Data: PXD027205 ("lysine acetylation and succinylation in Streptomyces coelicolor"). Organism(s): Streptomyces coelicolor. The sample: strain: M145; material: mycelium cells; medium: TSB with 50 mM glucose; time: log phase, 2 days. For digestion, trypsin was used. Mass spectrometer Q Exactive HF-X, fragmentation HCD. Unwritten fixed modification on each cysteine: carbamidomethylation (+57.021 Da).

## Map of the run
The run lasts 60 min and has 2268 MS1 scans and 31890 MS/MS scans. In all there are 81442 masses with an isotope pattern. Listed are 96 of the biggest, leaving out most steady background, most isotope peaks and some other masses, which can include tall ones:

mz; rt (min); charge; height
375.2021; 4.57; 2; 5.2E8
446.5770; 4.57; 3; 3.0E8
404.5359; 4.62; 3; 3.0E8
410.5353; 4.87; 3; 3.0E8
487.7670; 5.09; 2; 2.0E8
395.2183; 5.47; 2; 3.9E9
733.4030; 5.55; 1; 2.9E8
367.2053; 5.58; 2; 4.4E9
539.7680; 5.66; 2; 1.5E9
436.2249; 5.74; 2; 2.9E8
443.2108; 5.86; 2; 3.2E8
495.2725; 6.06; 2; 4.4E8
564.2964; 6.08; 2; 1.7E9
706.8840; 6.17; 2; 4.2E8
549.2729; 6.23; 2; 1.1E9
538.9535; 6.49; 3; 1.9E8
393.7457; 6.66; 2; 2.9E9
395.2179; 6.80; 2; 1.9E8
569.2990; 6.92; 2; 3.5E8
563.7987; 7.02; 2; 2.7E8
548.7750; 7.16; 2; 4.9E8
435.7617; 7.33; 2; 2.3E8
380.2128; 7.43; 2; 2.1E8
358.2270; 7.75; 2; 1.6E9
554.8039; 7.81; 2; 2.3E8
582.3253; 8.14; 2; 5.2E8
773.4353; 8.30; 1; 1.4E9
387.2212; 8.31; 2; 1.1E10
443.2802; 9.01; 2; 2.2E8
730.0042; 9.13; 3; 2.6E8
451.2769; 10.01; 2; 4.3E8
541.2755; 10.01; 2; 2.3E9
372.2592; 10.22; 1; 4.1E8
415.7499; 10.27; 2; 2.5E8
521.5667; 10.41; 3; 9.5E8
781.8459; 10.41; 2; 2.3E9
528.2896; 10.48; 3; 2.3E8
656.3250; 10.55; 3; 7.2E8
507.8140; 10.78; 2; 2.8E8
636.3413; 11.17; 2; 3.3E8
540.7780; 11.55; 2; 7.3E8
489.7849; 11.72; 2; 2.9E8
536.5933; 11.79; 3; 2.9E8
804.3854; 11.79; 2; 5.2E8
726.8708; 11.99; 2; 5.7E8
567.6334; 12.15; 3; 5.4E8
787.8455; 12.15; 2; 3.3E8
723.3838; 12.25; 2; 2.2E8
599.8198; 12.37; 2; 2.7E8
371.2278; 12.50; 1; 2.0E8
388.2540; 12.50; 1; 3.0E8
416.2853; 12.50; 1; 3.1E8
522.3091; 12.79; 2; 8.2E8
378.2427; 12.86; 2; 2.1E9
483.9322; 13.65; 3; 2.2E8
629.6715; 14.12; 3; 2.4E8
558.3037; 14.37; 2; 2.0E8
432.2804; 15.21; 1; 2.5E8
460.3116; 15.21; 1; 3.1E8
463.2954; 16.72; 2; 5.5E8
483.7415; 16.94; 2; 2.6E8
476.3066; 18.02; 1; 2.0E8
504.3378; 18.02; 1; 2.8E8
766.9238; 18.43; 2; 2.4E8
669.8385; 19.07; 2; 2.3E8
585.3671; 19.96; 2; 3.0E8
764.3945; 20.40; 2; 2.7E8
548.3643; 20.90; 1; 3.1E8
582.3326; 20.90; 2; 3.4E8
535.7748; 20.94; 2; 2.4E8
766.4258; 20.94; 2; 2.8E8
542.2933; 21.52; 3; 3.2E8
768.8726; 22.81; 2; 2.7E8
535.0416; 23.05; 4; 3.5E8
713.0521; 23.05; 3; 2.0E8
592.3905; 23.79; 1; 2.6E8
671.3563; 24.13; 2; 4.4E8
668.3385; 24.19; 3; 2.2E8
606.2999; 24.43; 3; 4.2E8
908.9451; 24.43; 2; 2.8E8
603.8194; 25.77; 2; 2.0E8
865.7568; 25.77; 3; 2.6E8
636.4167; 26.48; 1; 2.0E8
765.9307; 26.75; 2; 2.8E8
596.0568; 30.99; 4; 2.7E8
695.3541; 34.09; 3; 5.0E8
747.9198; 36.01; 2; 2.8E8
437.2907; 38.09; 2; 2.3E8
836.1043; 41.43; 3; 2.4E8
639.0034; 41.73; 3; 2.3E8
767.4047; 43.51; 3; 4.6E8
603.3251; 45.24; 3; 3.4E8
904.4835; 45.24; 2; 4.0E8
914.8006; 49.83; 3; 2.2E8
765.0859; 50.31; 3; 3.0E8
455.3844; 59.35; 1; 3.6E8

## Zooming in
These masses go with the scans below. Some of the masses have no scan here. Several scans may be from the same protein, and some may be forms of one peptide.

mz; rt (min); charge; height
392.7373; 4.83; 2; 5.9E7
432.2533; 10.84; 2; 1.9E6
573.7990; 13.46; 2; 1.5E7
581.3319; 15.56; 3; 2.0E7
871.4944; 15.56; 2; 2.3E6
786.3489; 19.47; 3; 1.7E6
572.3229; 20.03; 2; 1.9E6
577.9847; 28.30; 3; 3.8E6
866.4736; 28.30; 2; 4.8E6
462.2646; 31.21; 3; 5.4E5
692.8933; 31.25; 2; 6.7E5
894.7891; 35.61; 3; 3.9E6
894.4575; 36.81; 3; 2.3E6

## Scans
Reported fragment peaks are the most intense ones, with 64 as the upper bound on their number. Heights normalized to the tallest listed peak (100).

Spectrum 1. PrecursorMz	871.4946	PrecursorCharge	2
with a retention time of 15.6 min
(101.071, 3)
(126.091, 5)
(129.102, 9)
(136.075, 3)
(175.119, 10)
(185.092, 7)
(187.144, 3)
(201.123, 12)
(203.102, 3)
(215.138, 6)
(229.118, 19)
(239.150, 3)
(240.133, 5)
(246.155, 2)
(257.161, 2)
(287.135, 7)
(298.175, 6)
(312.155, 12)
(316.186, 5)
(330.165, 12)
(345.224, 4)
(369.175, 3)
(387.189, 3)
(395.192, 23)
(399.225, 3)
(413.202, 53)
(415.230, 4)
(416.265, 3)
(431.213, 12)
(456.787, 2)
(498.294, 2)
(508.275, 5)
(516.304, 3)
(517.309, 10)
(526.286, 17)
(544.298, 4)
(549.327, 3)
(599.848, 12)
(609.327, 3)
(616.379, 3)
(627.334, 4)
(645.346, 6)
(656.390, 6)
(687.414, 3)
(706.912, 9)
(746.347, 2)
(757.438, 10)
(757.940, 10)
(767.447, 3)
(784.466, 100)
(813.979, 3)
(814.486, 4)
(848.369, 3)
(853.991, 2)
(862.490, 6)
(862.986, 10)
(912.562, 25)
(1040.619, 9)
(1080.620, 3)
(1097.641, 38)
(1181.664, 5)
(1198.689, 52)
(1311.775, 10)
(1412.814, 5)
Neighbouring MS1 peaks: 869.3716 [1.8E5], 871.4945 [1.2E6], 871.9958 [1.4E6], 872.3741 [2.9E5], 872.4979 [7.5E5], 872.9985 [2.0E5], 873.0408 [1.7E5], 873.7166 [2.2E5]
Peak assignments:
y1 +R	175.119
y2 +A	246.155
y3 +K(+42.01)	416.265
y4 +T	517.309
y5 +V	616.379
y6 +A	687.414
y7 +P	784.466
y8 +K	912.562
y8^2	456.787
y9 +Q	1040.619
y10 +G	1097.641
y10^2	549.327
y11 +T	1198.689
y11^2	599.848
y12 +I	1311.775
y12^2	656.390
y13 +T	1412.814
y13^2	706.912
y14^2 +T	757.438
y15^2 +L	813.979
b2 +DL	229.118
b3 +T	330.165
b4 +T	431.213
b5 +I	544.298
b6 +T	645.346
y7-17	767.447
y10-17	1080.620
y11-17	1181.664
b3-18	312.155
b4-18	413.202
b5-18	526.286
b6-18	627.334
a2	201.123
a5	516.304
precursor-18^2	862.490
precursor-17^2	862.986
internal TT-18	185.092
internal LT-28	187.144
internal TT	203.102
internal LT	215.138
internal QK	257.161
internal TGQ	287.135
internal LTT-18	298.175
internal LTT	316.186
internal TGQK	415.230
imm. Q	101.071
imm. K(ac)-17	126.091
y14^2 M+1	757.940
y15^2 M+1	814.486
Best hit: DLTTITGQKPAVTK(+42.01)AR (0.99)
From: Large ribosomal subunit protein uL5 (rplE, Q9L0C8)

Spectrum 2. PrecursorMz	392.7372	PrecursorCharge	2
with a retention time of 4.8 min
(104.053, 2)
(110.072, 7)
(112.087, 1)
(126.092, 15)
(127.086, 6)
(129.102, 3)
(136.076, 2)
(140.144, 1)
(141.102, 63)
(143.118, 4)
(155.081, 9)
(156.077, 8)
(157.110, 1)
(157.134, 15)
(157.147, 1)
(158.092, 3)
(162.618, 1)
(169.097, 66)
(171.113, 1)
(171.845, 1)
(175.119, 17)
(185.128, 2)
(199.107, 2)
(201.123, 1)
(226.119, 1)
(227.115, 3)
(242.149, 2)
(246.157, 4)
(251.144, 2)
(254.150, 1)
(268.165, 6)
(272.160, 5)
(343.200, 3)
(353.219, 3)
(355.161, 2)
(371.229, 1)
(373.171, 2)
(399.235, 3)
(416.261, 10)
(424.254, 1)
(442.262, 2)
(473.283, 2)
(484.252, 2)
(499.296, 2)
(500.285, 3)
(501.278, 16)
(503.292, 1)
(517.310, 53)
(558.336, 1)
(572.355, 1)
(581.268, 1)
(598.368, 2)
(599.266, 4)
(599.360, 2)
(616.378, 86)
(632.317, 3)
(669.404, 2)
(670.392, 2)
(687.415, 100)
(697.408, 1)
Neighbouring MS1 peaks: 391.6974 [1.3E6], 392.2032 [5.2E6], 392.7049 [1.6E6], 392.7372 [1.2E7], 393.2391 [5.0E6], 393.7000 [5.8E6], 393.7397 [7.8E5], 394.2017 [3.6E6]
Relative to scan 1, the neutral mass is about 957.51 Da lighter. Shared peaks include scan 1's y1, y2, y3, y4, y5 and y6.
Peak assignments:
y1 +R	175.119
y2 +A	246.157
y3 +K(+42.01)	416.261
y4 +T	517.310
y5 +V	616.378
y6 +A	687.415
b2 +PA	169.097
b3 +V	268.165
y1-18	157.110
y1-17	158.092
y3-17	399.235
y4-18	499.296
y4-17	500.285
y5-18	598.368
y6-18	669.404
y6-17	670.392
a2	141.102
internal AV	171.113
internal VT	201.123
internal K(+42.01)A	242.149
internal TK(+42.01)-18	254.150
internal TK(+42.01)	272.160
internal TK(+42.01)A	343.200
internal VTK(+42.01)-18	353.219
internal VTK(+42.01)	371.229
imm. R-17	112.087
imm. K(ac)-17	126.092
imm. K(ac)	143.118
Best hit: PAVTK(+42.01)AR (0.99)
From: Large ribosomal subunit protein uL5 (rplE, Q9L0C8)

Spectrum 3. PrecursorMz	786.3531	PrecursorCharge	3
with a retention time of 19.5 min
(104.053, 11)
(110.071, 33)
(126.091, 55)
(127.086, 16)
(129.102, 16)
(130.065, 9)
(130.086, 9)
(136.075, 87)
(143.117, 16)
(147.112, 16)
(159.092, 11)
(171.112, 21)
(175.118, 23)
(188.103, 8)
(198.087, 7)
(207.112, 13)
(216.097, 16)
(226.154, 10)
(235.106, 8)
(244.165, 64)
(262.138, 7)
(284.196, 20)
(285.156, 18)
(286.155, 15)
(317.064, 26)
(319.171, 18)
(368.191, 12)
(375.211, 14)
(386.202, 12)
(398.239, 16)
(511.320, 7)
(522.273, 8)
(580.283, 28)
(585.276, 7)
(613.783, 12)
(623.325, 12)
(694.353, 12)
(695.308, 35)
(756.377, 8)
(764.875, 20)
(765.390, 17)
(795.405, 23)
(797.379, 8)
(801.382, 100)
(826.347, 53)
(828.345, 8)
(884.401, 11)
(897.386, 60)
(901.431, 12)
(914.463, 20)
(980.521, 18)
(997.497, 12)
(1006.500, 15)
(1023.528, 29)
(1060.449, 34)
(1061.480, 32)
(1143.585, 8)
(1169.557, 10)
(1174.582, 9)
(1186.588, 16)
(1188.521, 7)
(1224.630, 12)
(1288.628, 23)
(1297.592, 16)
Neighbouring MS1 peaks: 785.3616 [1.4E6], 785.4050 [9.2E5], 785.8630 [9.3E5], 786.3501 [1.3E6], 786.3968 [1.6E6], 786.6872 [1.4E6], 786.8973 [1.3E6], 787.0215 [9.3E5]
Peak assignments:
y1 +R	175.118
y4 +NYQ	580.283
y5 +D	695.308
y6 +M	826.347
y7 +A	897.386
y8 +Y	1060.449
y10 +GA	1188.521
b2 +VW	286.155
b5^2 +LHT	319.171
b6 +C	797.379
b7 +S	884.401
b9 +K(+42.01)D	1169.557
b9^2	585.276
b10^2 +G	613.783
b11 +A	1297.592
imm. M	104.053
imm. H	110.071
imm. K(ac)-17	126.091
imm. Y	136.075
imm. K(ac)	143.117
imm. W	159.092
Best hit: VWLHTCSK(+42.01)DGAYAMDNYQR (0.99)
From: Acetyltransferase (SCO6103, Q9ADG0)

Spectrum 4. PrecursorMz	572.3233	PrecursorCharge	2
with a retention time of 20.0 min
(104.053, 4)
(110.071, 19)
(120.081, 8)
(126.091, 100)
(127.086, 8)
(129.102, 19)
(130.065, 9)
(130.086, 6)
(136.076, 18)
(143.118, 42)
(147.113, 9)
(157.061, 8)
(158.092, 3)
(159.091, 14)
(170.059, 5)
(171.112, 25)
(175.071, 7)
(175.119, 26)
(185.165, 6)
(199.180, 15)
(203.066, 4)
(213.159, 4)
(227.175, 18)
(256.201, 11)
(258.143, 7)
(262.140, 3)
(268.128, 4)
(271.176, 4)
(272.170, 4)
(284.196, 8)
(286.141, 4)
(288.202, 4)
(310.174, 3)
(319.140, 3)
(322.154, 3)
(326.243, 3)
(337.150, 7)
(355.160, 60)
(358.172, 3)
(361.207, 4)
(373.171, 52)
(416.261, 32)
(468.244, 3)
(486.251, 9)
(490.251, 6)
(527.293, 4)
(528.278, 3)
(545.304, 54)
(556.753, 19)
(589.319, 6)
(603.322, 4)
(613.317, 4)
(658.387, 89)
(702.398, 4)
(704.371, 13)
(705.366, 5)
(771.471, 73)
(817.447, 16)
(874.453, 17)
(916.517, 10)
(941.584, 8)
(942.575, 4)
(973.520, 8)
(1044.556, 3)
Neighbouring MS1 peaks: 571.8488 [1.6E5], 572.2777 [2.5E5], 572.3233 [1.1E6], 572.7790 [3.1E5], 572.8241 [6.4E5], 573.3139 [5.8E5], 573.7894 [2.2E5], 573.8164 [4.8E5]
Peak assignments:
y1 +R	175.119
y2 +I	288.202
y4 +GA	416.261
y5 +E	545.304
y6 +I	658.387
y7 +L	771.471
y8 +K(+42.01)	941.584
b2 +DS	203.066
b3 +K(+42.01)	373.171
b4 +L	486.251
y1-17	158.092
y2-17	271.176
y5-18	527.293
y5-17	528.278
b3-18	355.160
b4-18	468.244
a2	175.071
internal LI-28	199.180
internal LI	227.175
internal K(+42.01)L-28	256.201
internal SK(+42.01)	258.143
internal K(+42.01)L	284.196
imm. K(ac)-17	126.091
imm. K(ac)	143.118
Best hit: DSK(+42.01)LIEGAIR (0.98)
From: Large ribosomal subunit protein uL5 (rplE, Q9L0C8)

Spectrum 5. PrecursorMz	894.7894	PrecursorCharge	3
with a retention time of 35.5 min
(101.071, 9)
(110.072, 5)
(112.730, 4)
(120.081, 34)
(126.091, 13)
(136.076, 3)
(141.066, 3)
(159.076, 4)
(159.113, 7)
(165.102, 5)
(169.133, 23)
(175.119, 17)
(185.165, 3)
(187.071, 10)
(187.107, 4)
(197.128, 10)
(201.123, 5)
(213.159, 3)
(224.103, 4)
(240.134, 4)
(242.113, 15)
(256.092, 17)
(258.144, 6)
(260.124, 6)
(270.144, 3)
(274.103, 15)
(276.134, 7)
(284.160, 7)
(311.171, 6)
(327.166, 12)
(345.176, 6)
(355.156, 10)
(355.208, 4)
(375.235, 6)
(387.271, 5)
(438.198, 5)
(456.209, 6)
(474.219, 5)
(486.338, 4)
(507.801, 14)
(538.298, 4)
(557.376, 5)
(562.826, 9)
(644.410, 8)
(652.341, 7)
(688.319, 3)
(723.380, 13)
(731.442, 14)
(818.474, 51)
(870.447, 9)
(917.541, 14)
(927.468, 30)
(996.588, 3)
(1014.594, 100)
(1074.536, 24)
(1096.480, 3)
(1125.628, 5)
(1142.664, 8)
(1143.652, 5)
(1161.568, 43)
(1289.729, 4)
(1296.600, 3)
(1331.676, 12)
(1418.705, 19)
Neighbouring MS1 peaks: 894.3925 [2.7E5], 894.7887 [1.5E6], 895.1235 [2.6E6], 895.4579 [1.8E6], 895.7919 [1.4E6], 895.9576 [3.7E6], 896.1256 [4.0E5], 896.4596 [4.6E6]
Peak assignments:
y1 +R	175.119
y3 +LV	387.271
y4 +V	486.338
y5 +A	557.376
y6 +S	644.410
y7 +S	731.442
y8 +S	818.474
y9 +V	917.541
y10 +P	1014.594
y10^2	507.801
y12 +FQ	1289.729
b2 +AD	187.071
b3 +S	274.103
b5 +VT	474.219
b7 +VD	688.319
y10-18	996.588
y11-17	1125.628
y11-18^2	562.826
b3-18	256.092
b5-18	456.209
a2	159.076
internal SV-28	159.113
internal PV-28	169.133
internal VL-28	185.165
internal SV	187.107
internal PV	197.128
internal VT	201.123
internal VL	213.159
internal SAV-18	240.134
internal SAV	258.144
internal FQ	276.134
internal PVS	284.160
internal SSAV	345.176
imm. Q	101.071
imm. H	110.072
imm. F	120.081
imm. Y	136.076
Best hit: ADSVTVDYHK(+43.01)SFFQPVSSSAVLVR (0.90)
From: Pyridoxal-dependent decarboxylase (desA, Q9L072)

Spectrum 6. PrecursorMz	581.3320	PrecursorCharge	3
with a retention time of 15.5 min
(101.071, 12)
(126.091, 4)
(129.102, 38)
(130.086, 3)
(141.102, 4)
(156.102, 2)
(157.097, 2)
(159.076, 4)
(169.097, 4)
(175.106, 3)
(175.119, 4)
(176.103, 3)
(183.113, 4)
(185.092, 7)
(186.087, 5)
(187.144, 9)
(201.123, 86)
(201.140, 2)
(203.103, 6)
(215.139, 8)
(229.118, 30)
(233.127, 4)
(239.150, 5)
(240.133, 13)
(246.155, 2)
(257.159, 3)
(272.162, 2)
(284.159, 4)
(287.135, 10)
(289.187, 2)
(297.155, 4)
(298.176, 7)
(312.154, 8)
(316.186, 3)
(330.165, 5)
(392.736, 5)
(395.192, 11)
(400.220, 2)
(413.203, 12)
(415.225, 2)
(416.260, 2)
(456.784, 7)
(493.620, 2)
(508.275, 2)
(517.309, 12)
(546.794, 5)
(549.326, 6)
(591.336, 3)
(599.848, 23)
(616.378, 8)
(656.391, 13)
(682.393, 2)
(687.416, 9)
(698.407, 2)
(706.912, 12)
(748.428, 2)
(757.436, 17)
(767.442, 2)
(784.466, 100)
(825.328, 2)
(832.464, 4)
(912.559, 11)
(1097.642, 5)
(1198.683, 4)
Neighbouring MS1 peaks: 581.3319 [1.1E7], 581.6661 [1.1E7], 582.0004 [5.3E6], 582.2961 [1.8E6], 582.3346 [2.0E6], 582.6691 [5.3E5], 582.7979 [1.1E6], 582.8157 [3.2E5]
Same neutral mass as scan 1, at another charge and at about the same time. Shared peaks include that scan's y8^2, y10, y10^2, y11, y11^2, y12^2, y13^2 and y14^2.
Peak assignments:
y1 +R	175.119
y2 +A	246.155
y3 +K(+42.01)	416.260
y4 +T	517.309
y5 +V	616.378
y6 +A	687.416
y7 +P	784.466
y7^2	392.736
y8 +K	912.559
y8^2	456.784
y10 +GQ	1097.642
y10^2	549.326
y11 +T	1198.683
y11^2	599.848
y12^2 +I	656.391
y13^2 +T	706.912
y14^2 +T	757.436
b2 +DL	229.118
b3 +T	330.165
y7-17	767.442
y11-17^2	591.336
y13-17^2	698.407
y14-18^2	748.428
b3-18	312.154
b4-18	413.203
a2	201.123
internal PA-28	141.102
internal TG	159.076
internal PA	169.097
internal TT-28	175.106
internal TT-18	185.092
internal GQ	186.087
internal LT-28	187.144
internal TT	203.103
internal LT	215.139
internal QK	257.159
internal TK(+42.01)	272.162
internal TGQ	287.135
internal LTT-18	298.176
internal LTT	316.186
internal ITGQ	400.220
imm. Q	101.071
imm. K(ac)-17	126.091
Best hit: DLTTITGQKPAVTK(+42.01)AR (0.99)
From: Large ribosomal subunit protein uL5 (rplE, Q9L0C8)

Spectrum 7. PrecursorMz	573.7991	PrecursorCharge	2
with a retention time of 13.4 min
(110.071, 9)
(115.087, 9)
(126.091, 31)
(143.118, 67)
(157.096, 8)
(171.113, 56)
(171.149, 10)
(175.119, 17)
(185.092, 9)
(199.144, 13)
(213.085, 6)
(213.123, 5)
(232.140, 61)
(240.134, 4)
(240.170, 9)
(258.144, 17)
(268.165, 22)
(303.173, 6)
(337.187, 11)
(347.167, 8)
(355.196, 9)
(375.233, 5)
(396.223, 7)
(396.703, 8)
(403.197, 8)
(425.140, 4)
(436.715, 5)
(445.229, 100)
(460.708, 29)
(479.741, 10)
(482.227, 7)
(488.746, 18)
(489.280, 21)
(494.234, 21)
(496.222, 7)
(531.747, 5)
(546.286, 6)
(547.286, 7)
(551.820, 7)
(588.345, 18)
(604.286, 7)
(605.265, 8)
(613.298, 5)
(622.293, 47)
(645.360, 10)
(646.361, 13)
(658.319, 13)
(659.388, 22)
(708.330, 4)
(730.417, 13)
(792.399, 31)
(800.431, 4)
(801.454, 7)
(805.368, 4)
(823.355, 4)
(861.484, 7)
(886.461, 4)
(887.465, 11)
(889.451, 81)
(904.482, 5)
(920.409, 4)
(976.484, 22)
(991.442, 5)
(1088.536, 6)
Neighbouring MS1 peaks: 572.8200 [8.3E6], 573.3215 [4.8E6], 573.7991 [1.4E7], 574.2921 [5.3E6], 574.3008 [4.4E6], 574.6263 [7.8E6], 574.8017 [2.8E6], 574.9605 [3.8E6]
Peak assignments:
y1 +R	175.119
y2 +G	232.140
y3 +D	347.167
y4 +F	494.234
y5 +Q	622.293
y6 +K(+42.01)	792.399
y6^2	396.703
y7 +P	889.451
y7^2	445.229
y8 +S	976.484
y8^2	488.746
b2 +GL	171.113
b3 +S	258.144
b4 +P	355.196
b7 +K(+42.01)QF	800.431
y5-18	604.286
y5-17	605.265
y7-17^2	436.715
y8-18^2	479.741
b3-18	240.134
b4-18	337.187
a2	143.118
internal SP-28	157.096
internal SP	185.092
internal PK(+42.01)-28	240.170
internal PK(+42.01)	268.165
internal PK(+42.01)Q	396.223
internal PK(+42.01)QFD	658.319
imm. K(ac)-17	126.091
Best hit: GLSPK(+42.01)QFDGR (0.99)
From: Large ribosomal subunit protein uL5 (rplE, Q9L0C8)

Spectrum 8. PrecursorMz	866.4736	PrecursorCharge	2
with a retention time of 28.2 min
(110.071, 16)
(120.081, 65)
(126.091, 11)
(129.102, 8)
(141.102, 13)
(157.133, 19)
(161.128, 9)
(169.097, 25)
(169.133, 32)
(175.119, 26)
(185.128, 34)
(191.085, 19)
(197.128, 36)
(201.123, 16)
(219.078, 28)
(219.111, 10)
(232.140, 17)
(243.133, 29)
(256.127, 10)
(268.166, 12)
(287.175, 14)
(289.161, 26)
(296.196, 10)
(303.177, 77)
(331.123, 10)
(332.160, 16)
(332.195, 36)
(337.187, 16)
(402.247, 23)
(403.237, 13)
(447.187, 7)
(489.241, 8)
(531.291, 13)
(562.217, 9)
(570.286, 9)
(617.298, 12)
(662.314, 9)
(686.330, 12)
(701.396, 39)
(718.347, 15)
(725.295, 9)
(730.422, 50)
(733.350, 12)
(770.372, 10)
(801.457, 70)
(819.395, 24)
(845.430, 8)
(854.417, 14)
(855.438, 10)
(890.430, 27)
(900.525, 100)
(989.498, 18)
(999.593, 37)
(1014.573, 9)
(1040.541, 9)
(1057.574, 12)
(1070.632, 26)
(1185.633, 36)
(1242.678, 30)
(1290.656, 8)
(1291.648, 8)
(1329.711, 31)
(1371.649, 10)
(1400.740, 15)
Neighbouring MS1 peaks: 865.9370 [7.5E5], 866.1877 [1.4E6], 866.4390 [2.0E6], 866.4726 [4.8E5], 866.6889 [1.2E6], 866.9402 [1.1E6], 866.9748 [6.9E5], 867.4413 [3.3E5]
Peak assignments:
y1 +R	175.119
y2 +G	232.140
y3 +A	303.177
y4 +V	402.247
y7 +GTK(+42.01)	730.422
y8 +A	801.457
y9 +V	900.525
y10 +V	999.593
y11 +A	1070.632
y13 +GD	1242.678
y14 +S	1329.711
y15 +A	1400.740
b2 +AL	185.128
b3 +F	332.195
b4 +A	403.237
b7 +SGD	662.314
b8 +A	733.350
a2	157.133
internal FA	219.111
internal ASGD	331.123
imm. F	120.081
imm. K(ac)-17	126.091
Best hit: ALFASGDAVVAGTK(+42.01)VAGR (0.99)
From: Pyridoxal-dependent decarboxylase (desA, Q9L072)

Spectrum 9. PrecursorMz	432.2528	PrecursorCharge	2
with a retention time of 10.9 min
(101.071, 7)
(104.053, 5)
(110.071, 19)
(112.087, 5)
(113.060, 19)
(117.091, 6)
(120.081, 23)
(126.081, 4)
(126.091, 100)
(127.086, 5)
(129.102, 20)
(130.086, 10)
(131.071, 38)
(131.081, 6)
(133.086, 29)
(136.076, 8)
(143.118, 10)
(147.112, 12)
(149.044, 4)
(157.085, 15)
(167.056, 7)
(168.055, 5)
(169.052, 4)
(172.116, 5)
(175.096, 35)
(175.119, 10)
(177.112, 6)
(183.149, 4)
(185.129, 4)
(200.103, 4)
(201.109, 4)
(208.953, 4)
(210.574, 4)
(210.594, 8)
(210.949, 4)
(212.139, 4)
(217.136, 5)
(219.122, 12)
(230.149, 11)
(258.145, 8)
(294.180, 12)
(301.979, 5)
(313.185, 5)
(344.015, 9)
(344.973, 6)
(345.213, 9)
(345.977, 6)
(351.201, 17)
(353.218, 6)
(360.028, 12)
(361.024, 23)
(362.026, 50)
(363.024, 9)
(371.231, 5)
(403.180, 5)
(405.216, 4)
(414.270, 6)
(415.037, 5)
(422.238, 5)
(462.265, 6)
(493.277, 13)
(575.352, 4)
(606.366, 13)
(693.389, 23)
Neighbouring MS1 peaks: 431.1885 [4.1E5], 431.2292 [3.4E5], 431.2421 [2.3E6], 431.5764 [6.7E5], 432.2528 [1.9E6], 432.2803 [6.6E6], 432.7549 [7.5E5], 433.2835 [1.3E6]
Peak assignments:
y1 +K	147.112
y2 +F	294.180
y3 +Q	422.238
y4 +A	493.277
y5 +I	606.366
y6 +S	693.389
b2 +K(+42.01)S	258.145
b3 +I	371.231
y1-18	129.102
y1-17	130.086
y3-17	405.216
b3-18	353.218
a1	143.118
a2	230.149
internal IAQ	313.185
imm. Q	101.071
imm. F	120.081
imm. K(ac)-17	126.091
Best hit: K(+42.01)SIAQFK (0.99)
From: Large ribosomal subunit protein uL5 (rplE, Q9L0C8)

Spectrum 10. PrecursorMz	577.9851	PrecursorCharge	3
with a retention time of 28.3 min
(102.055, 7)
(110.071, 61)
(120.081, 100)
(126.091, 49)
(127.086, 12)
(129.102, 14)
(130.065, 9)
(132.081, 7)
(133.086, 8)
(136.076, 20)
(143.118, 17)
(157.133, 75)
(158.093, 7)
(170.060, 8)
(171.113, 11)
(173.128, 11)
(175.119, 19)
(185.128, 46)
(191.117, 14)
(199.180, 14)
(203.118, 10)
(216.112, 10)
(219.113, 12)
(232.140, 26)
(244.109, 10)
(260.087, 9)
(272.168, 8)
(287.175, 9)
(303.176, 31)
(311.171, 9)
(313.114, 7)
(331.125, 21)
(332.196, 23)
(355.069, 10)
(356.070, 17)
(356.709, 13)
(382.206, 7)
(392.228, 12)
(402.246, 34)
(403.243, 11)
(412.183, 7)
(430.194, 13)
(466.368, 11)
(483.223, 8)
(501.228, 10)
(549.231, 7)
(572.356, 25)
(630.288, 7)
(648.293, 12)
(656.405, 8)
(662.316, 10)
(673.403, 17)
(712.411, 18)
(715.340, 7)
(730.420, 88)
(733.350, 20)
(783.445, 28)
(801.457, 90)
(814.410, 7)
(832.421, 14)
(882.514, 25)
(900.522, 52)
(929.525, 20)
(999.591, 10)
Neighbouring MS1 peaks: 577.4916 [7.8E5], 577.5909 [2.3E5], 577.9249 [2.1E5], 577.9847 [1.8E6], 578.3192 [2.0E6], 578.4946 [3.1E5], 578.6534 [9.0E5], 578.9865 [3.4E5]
The same neutral mass as scan 8, at another charge and at about the same time. The peaks in common include that scan's y1, y2, y3, y4, y7, y8, y9 and y10.
Peak assignments:
y1 +R	175.119
y2 +G	232.140
y3 +A	303.176
y4 +V	402.246
y5 +K(+42.01)	572.356
y6 +T	673.403
y7 +G	730.420
y8 +A	801.457
y9 +V	900.522
y10 +V	999.591
b2 +AL	185.128
b3 +F	332.196
b7	662.316
b8 +A	733.350
b9 +V	832.421
y1-17	158.093
y7-18	712.411
y7-18^2	356.709
y8-18	783.445
y8-18^2	392.228
y9-18	882.514
b8-18	715.340
b9-18	814.410
a2	157.133
internal AV	171.113
internal FA-28	191.117
internal FA	219.113
internal SGD	260.087
internal ASGD	331.125
imm. F	120.081
imm. K(ac)-17	126.091
imm. K(ac)	143.118
Best hit: ALFASGDAVVAGTK(+42.01)VAGR (0.99)
From: Pyridoxal-dependent decarboxylase (desA, Q9L072)

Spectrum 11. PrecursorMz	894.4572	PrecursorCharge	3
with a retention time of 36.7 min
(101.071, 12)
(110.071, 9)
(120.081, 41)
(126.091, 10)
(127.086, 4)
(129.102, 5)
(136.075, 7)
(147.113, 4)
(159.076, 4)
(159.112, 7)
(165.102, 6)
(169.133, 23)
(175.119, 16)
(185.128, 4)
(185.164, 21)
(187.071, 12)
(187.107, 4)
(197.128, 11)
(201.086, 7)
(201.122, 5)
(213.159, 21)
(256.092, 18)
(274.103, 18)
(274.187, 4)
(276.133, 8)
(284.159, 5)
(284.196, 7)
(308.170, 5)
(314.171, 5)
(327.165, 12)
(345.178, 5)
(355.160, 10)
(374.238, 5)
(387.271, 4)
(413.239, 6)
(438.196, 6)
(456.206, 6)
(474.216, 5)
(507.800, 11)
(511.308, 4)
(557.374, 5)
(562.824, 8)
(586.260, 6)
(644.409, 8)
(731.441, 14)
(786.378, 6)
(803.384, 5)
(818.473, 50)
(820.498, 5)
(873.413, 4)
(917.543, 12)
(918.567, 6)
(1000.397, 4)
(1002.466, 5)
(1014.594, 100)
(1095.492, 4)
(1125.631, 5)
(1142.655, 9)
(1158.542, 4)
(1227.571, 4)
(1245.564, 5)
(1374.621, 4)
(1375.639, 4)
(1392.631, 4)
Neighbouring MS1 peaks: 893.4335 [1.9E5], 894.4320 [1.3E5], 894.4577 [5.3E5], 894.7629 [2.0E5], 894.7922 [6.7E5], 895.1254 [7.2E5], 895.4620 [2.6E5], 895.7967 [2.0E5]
Against scan 5, the neutral mass is about 1.00 Da lighter. Recurring here: that scan's y3, y5, y6, y7, y8, y9, y10 and y10^2.
Peak assignments:
y1 +R	175.119
y2 +V	274.187
y3 +L	387.271
y5 +AV	557.374
y6 +S	644.409
y7 +S	731.441
y8 +S	818.473
y9 +V	917.543
y10 +P	1014.594
y10^2	507.800
y11 +Q	1142.655
b2 +AD	187.071
b3 +S	274.103
b5 +VT	474.216
b10	1158.542
b11 +S	1245.564
b12 +F	1392.631
y11-17	1125.631
y11-18^2	562.824
b3-18	256.092
b4-18	355.160
b5-18	456.206
b11-18	1227.571
b12-18	1374.621
a2	159.076
internal SV-28	159.112
internal PV-28	169.133
internal VL-28	185.164
internal SV	187.107
internal PV	197.128
internal VT	201.122
internal VL	213.159
internal FQ	276.133
internal PVS	284.159
internal AVL	284.196
internal HK(+42.01)	308.170
internal SSAV	345.178
internal DYHK(+42.01)	586.260
imm. Q	101.071
imm. H	110.071
imm. F	120.081
imm. K(ac)-17	126.091
imm. Y	136.075
Best hit: ADSVTVDYHK(+42.01)SFFQPVSSSAVLVR (0.99)
From: Pyridoxal-dependent decarboxylase (desA, Q9L072)

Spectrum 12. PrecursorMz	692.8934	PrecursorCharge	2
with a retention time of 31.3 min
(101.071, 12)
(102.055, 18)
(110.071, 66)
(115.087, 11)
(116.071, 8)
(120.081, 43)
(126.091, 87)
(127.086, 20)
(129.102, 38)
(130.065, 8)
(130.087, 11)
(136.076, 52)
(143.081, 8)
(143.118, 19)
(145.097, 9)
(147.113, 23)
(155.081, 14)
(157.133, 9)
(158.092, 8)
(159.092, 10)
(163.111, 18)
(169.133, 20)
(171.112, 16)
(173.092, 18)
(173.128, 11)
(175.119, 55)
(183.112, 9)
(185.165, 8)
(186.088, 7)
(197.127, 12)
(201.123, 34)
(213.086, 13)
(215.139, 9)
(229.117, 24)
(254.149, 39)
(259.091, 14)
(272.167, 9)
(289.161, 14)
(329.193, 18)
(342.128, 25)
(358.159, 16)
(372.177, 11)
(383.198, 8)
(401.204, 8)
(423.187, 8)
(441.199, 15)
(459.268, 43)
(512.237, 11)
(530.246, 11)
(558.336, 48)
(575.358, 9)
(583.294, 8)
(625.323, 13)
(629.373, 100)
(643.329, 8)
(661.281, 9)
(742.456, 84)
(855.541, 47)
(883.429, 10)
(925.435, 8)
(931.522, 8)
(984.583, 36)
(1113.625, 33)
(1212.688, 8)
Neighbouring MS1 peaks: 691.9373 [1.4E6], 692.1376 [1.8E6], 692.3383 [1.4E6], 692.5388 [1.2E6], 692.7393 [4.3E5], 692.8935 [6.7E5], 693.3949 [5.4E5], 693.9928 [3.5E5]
Peak assignments:
y1 +R	175.119
y2 +N	289.161
y3 +K(+42.01)	459.268
y4 +V	558.336
y5 +A	629.373
y6 +L	742.456
y7 +L	855.541
y8 +E	984.583
y9 +E	1113.625
y10 +V	1212.688
b2 +AT	173.092
b4 +VE	401.204
b5 +E	530.246
b6 +L	643.329
y1-17	158.092
b2-18	155.081
b3-18	254.149
b5-18	512.237
b6-18	625.323
a2	145.097
internal AV	171.112
internal TV-28	173.128
internal TV-18	183.112
internal TV	201.123
internal VE	229.117
internal EE	259.091
internal VEE	358.159
internal EEL	372.177
imm. E	102.055
imm. K(ac)-17	126.091
imm. K(ac)	143.118
Best hit: ATVEELLAVK(+42.01)NR (0.99)
From: Hydrolase (SCO1120, Q9EX06)

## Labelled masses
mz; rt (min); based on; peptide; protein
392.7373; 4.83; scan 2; PAVTK(+42.01)AR; rplE
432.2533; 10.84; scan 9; K(+42.01)SIAQFK; rplE
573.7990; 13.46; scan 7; GLSPK(+42.01)QFDGR; rplE
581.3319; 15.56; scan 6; DLTTITGQKPAVTK(+42.01)AR; rplE
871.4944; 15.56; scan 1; DLTTITGQKPAVTK(+42.01)AR; rplE
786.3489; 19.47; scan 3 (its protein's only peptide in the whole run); VWLHTCSK(+42.01)DGAYAMDNYQR; Acetyltransferase (Q9ADG0) (rests on one peptide)
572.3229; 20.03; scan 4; DSK(+42.01)LIEGAIR; rplE
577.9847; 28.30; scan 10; ALFASGDAVVAGTK(+42.01)VAGR; desA
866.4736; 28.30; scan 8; ALFASGDAVVAGTK(+42.01)VAGR; desA
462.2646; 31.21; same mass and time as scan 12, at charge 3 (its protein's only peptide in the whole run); ATVEELLAVK(+42.01)NR; Hydrolase (Q9EX06) (rests on one peptide)
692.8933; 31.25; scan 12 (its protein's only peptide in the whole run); ATVEELLAVK(+42.01)NR; Hydrolase (Q9EX06) (rests on one peptide)
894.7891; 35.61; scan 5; ADSVTVDYHK(+43.01)SFFQPVSSSAVLVR; desA
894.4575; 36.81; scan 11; ADSVTVDYHK(+42.01)SFFQPVSSSAVLVR; desA

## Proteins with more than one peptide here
- Scans 1, 2, 4, 6, 7 and 9: 5 peptides of Large ribosomal subunit protein uL5 (rplE, Q9L0C8). These scans cover residues 51-83 and 121-130 of its 185 residues.
- Scans 5, 8, 10 and 11: 2 peptides of Pyridoxal-dependent decarboxylase (desA, Q9L072). These scans cover residues 284-307 and 423-440 of its 480 residues.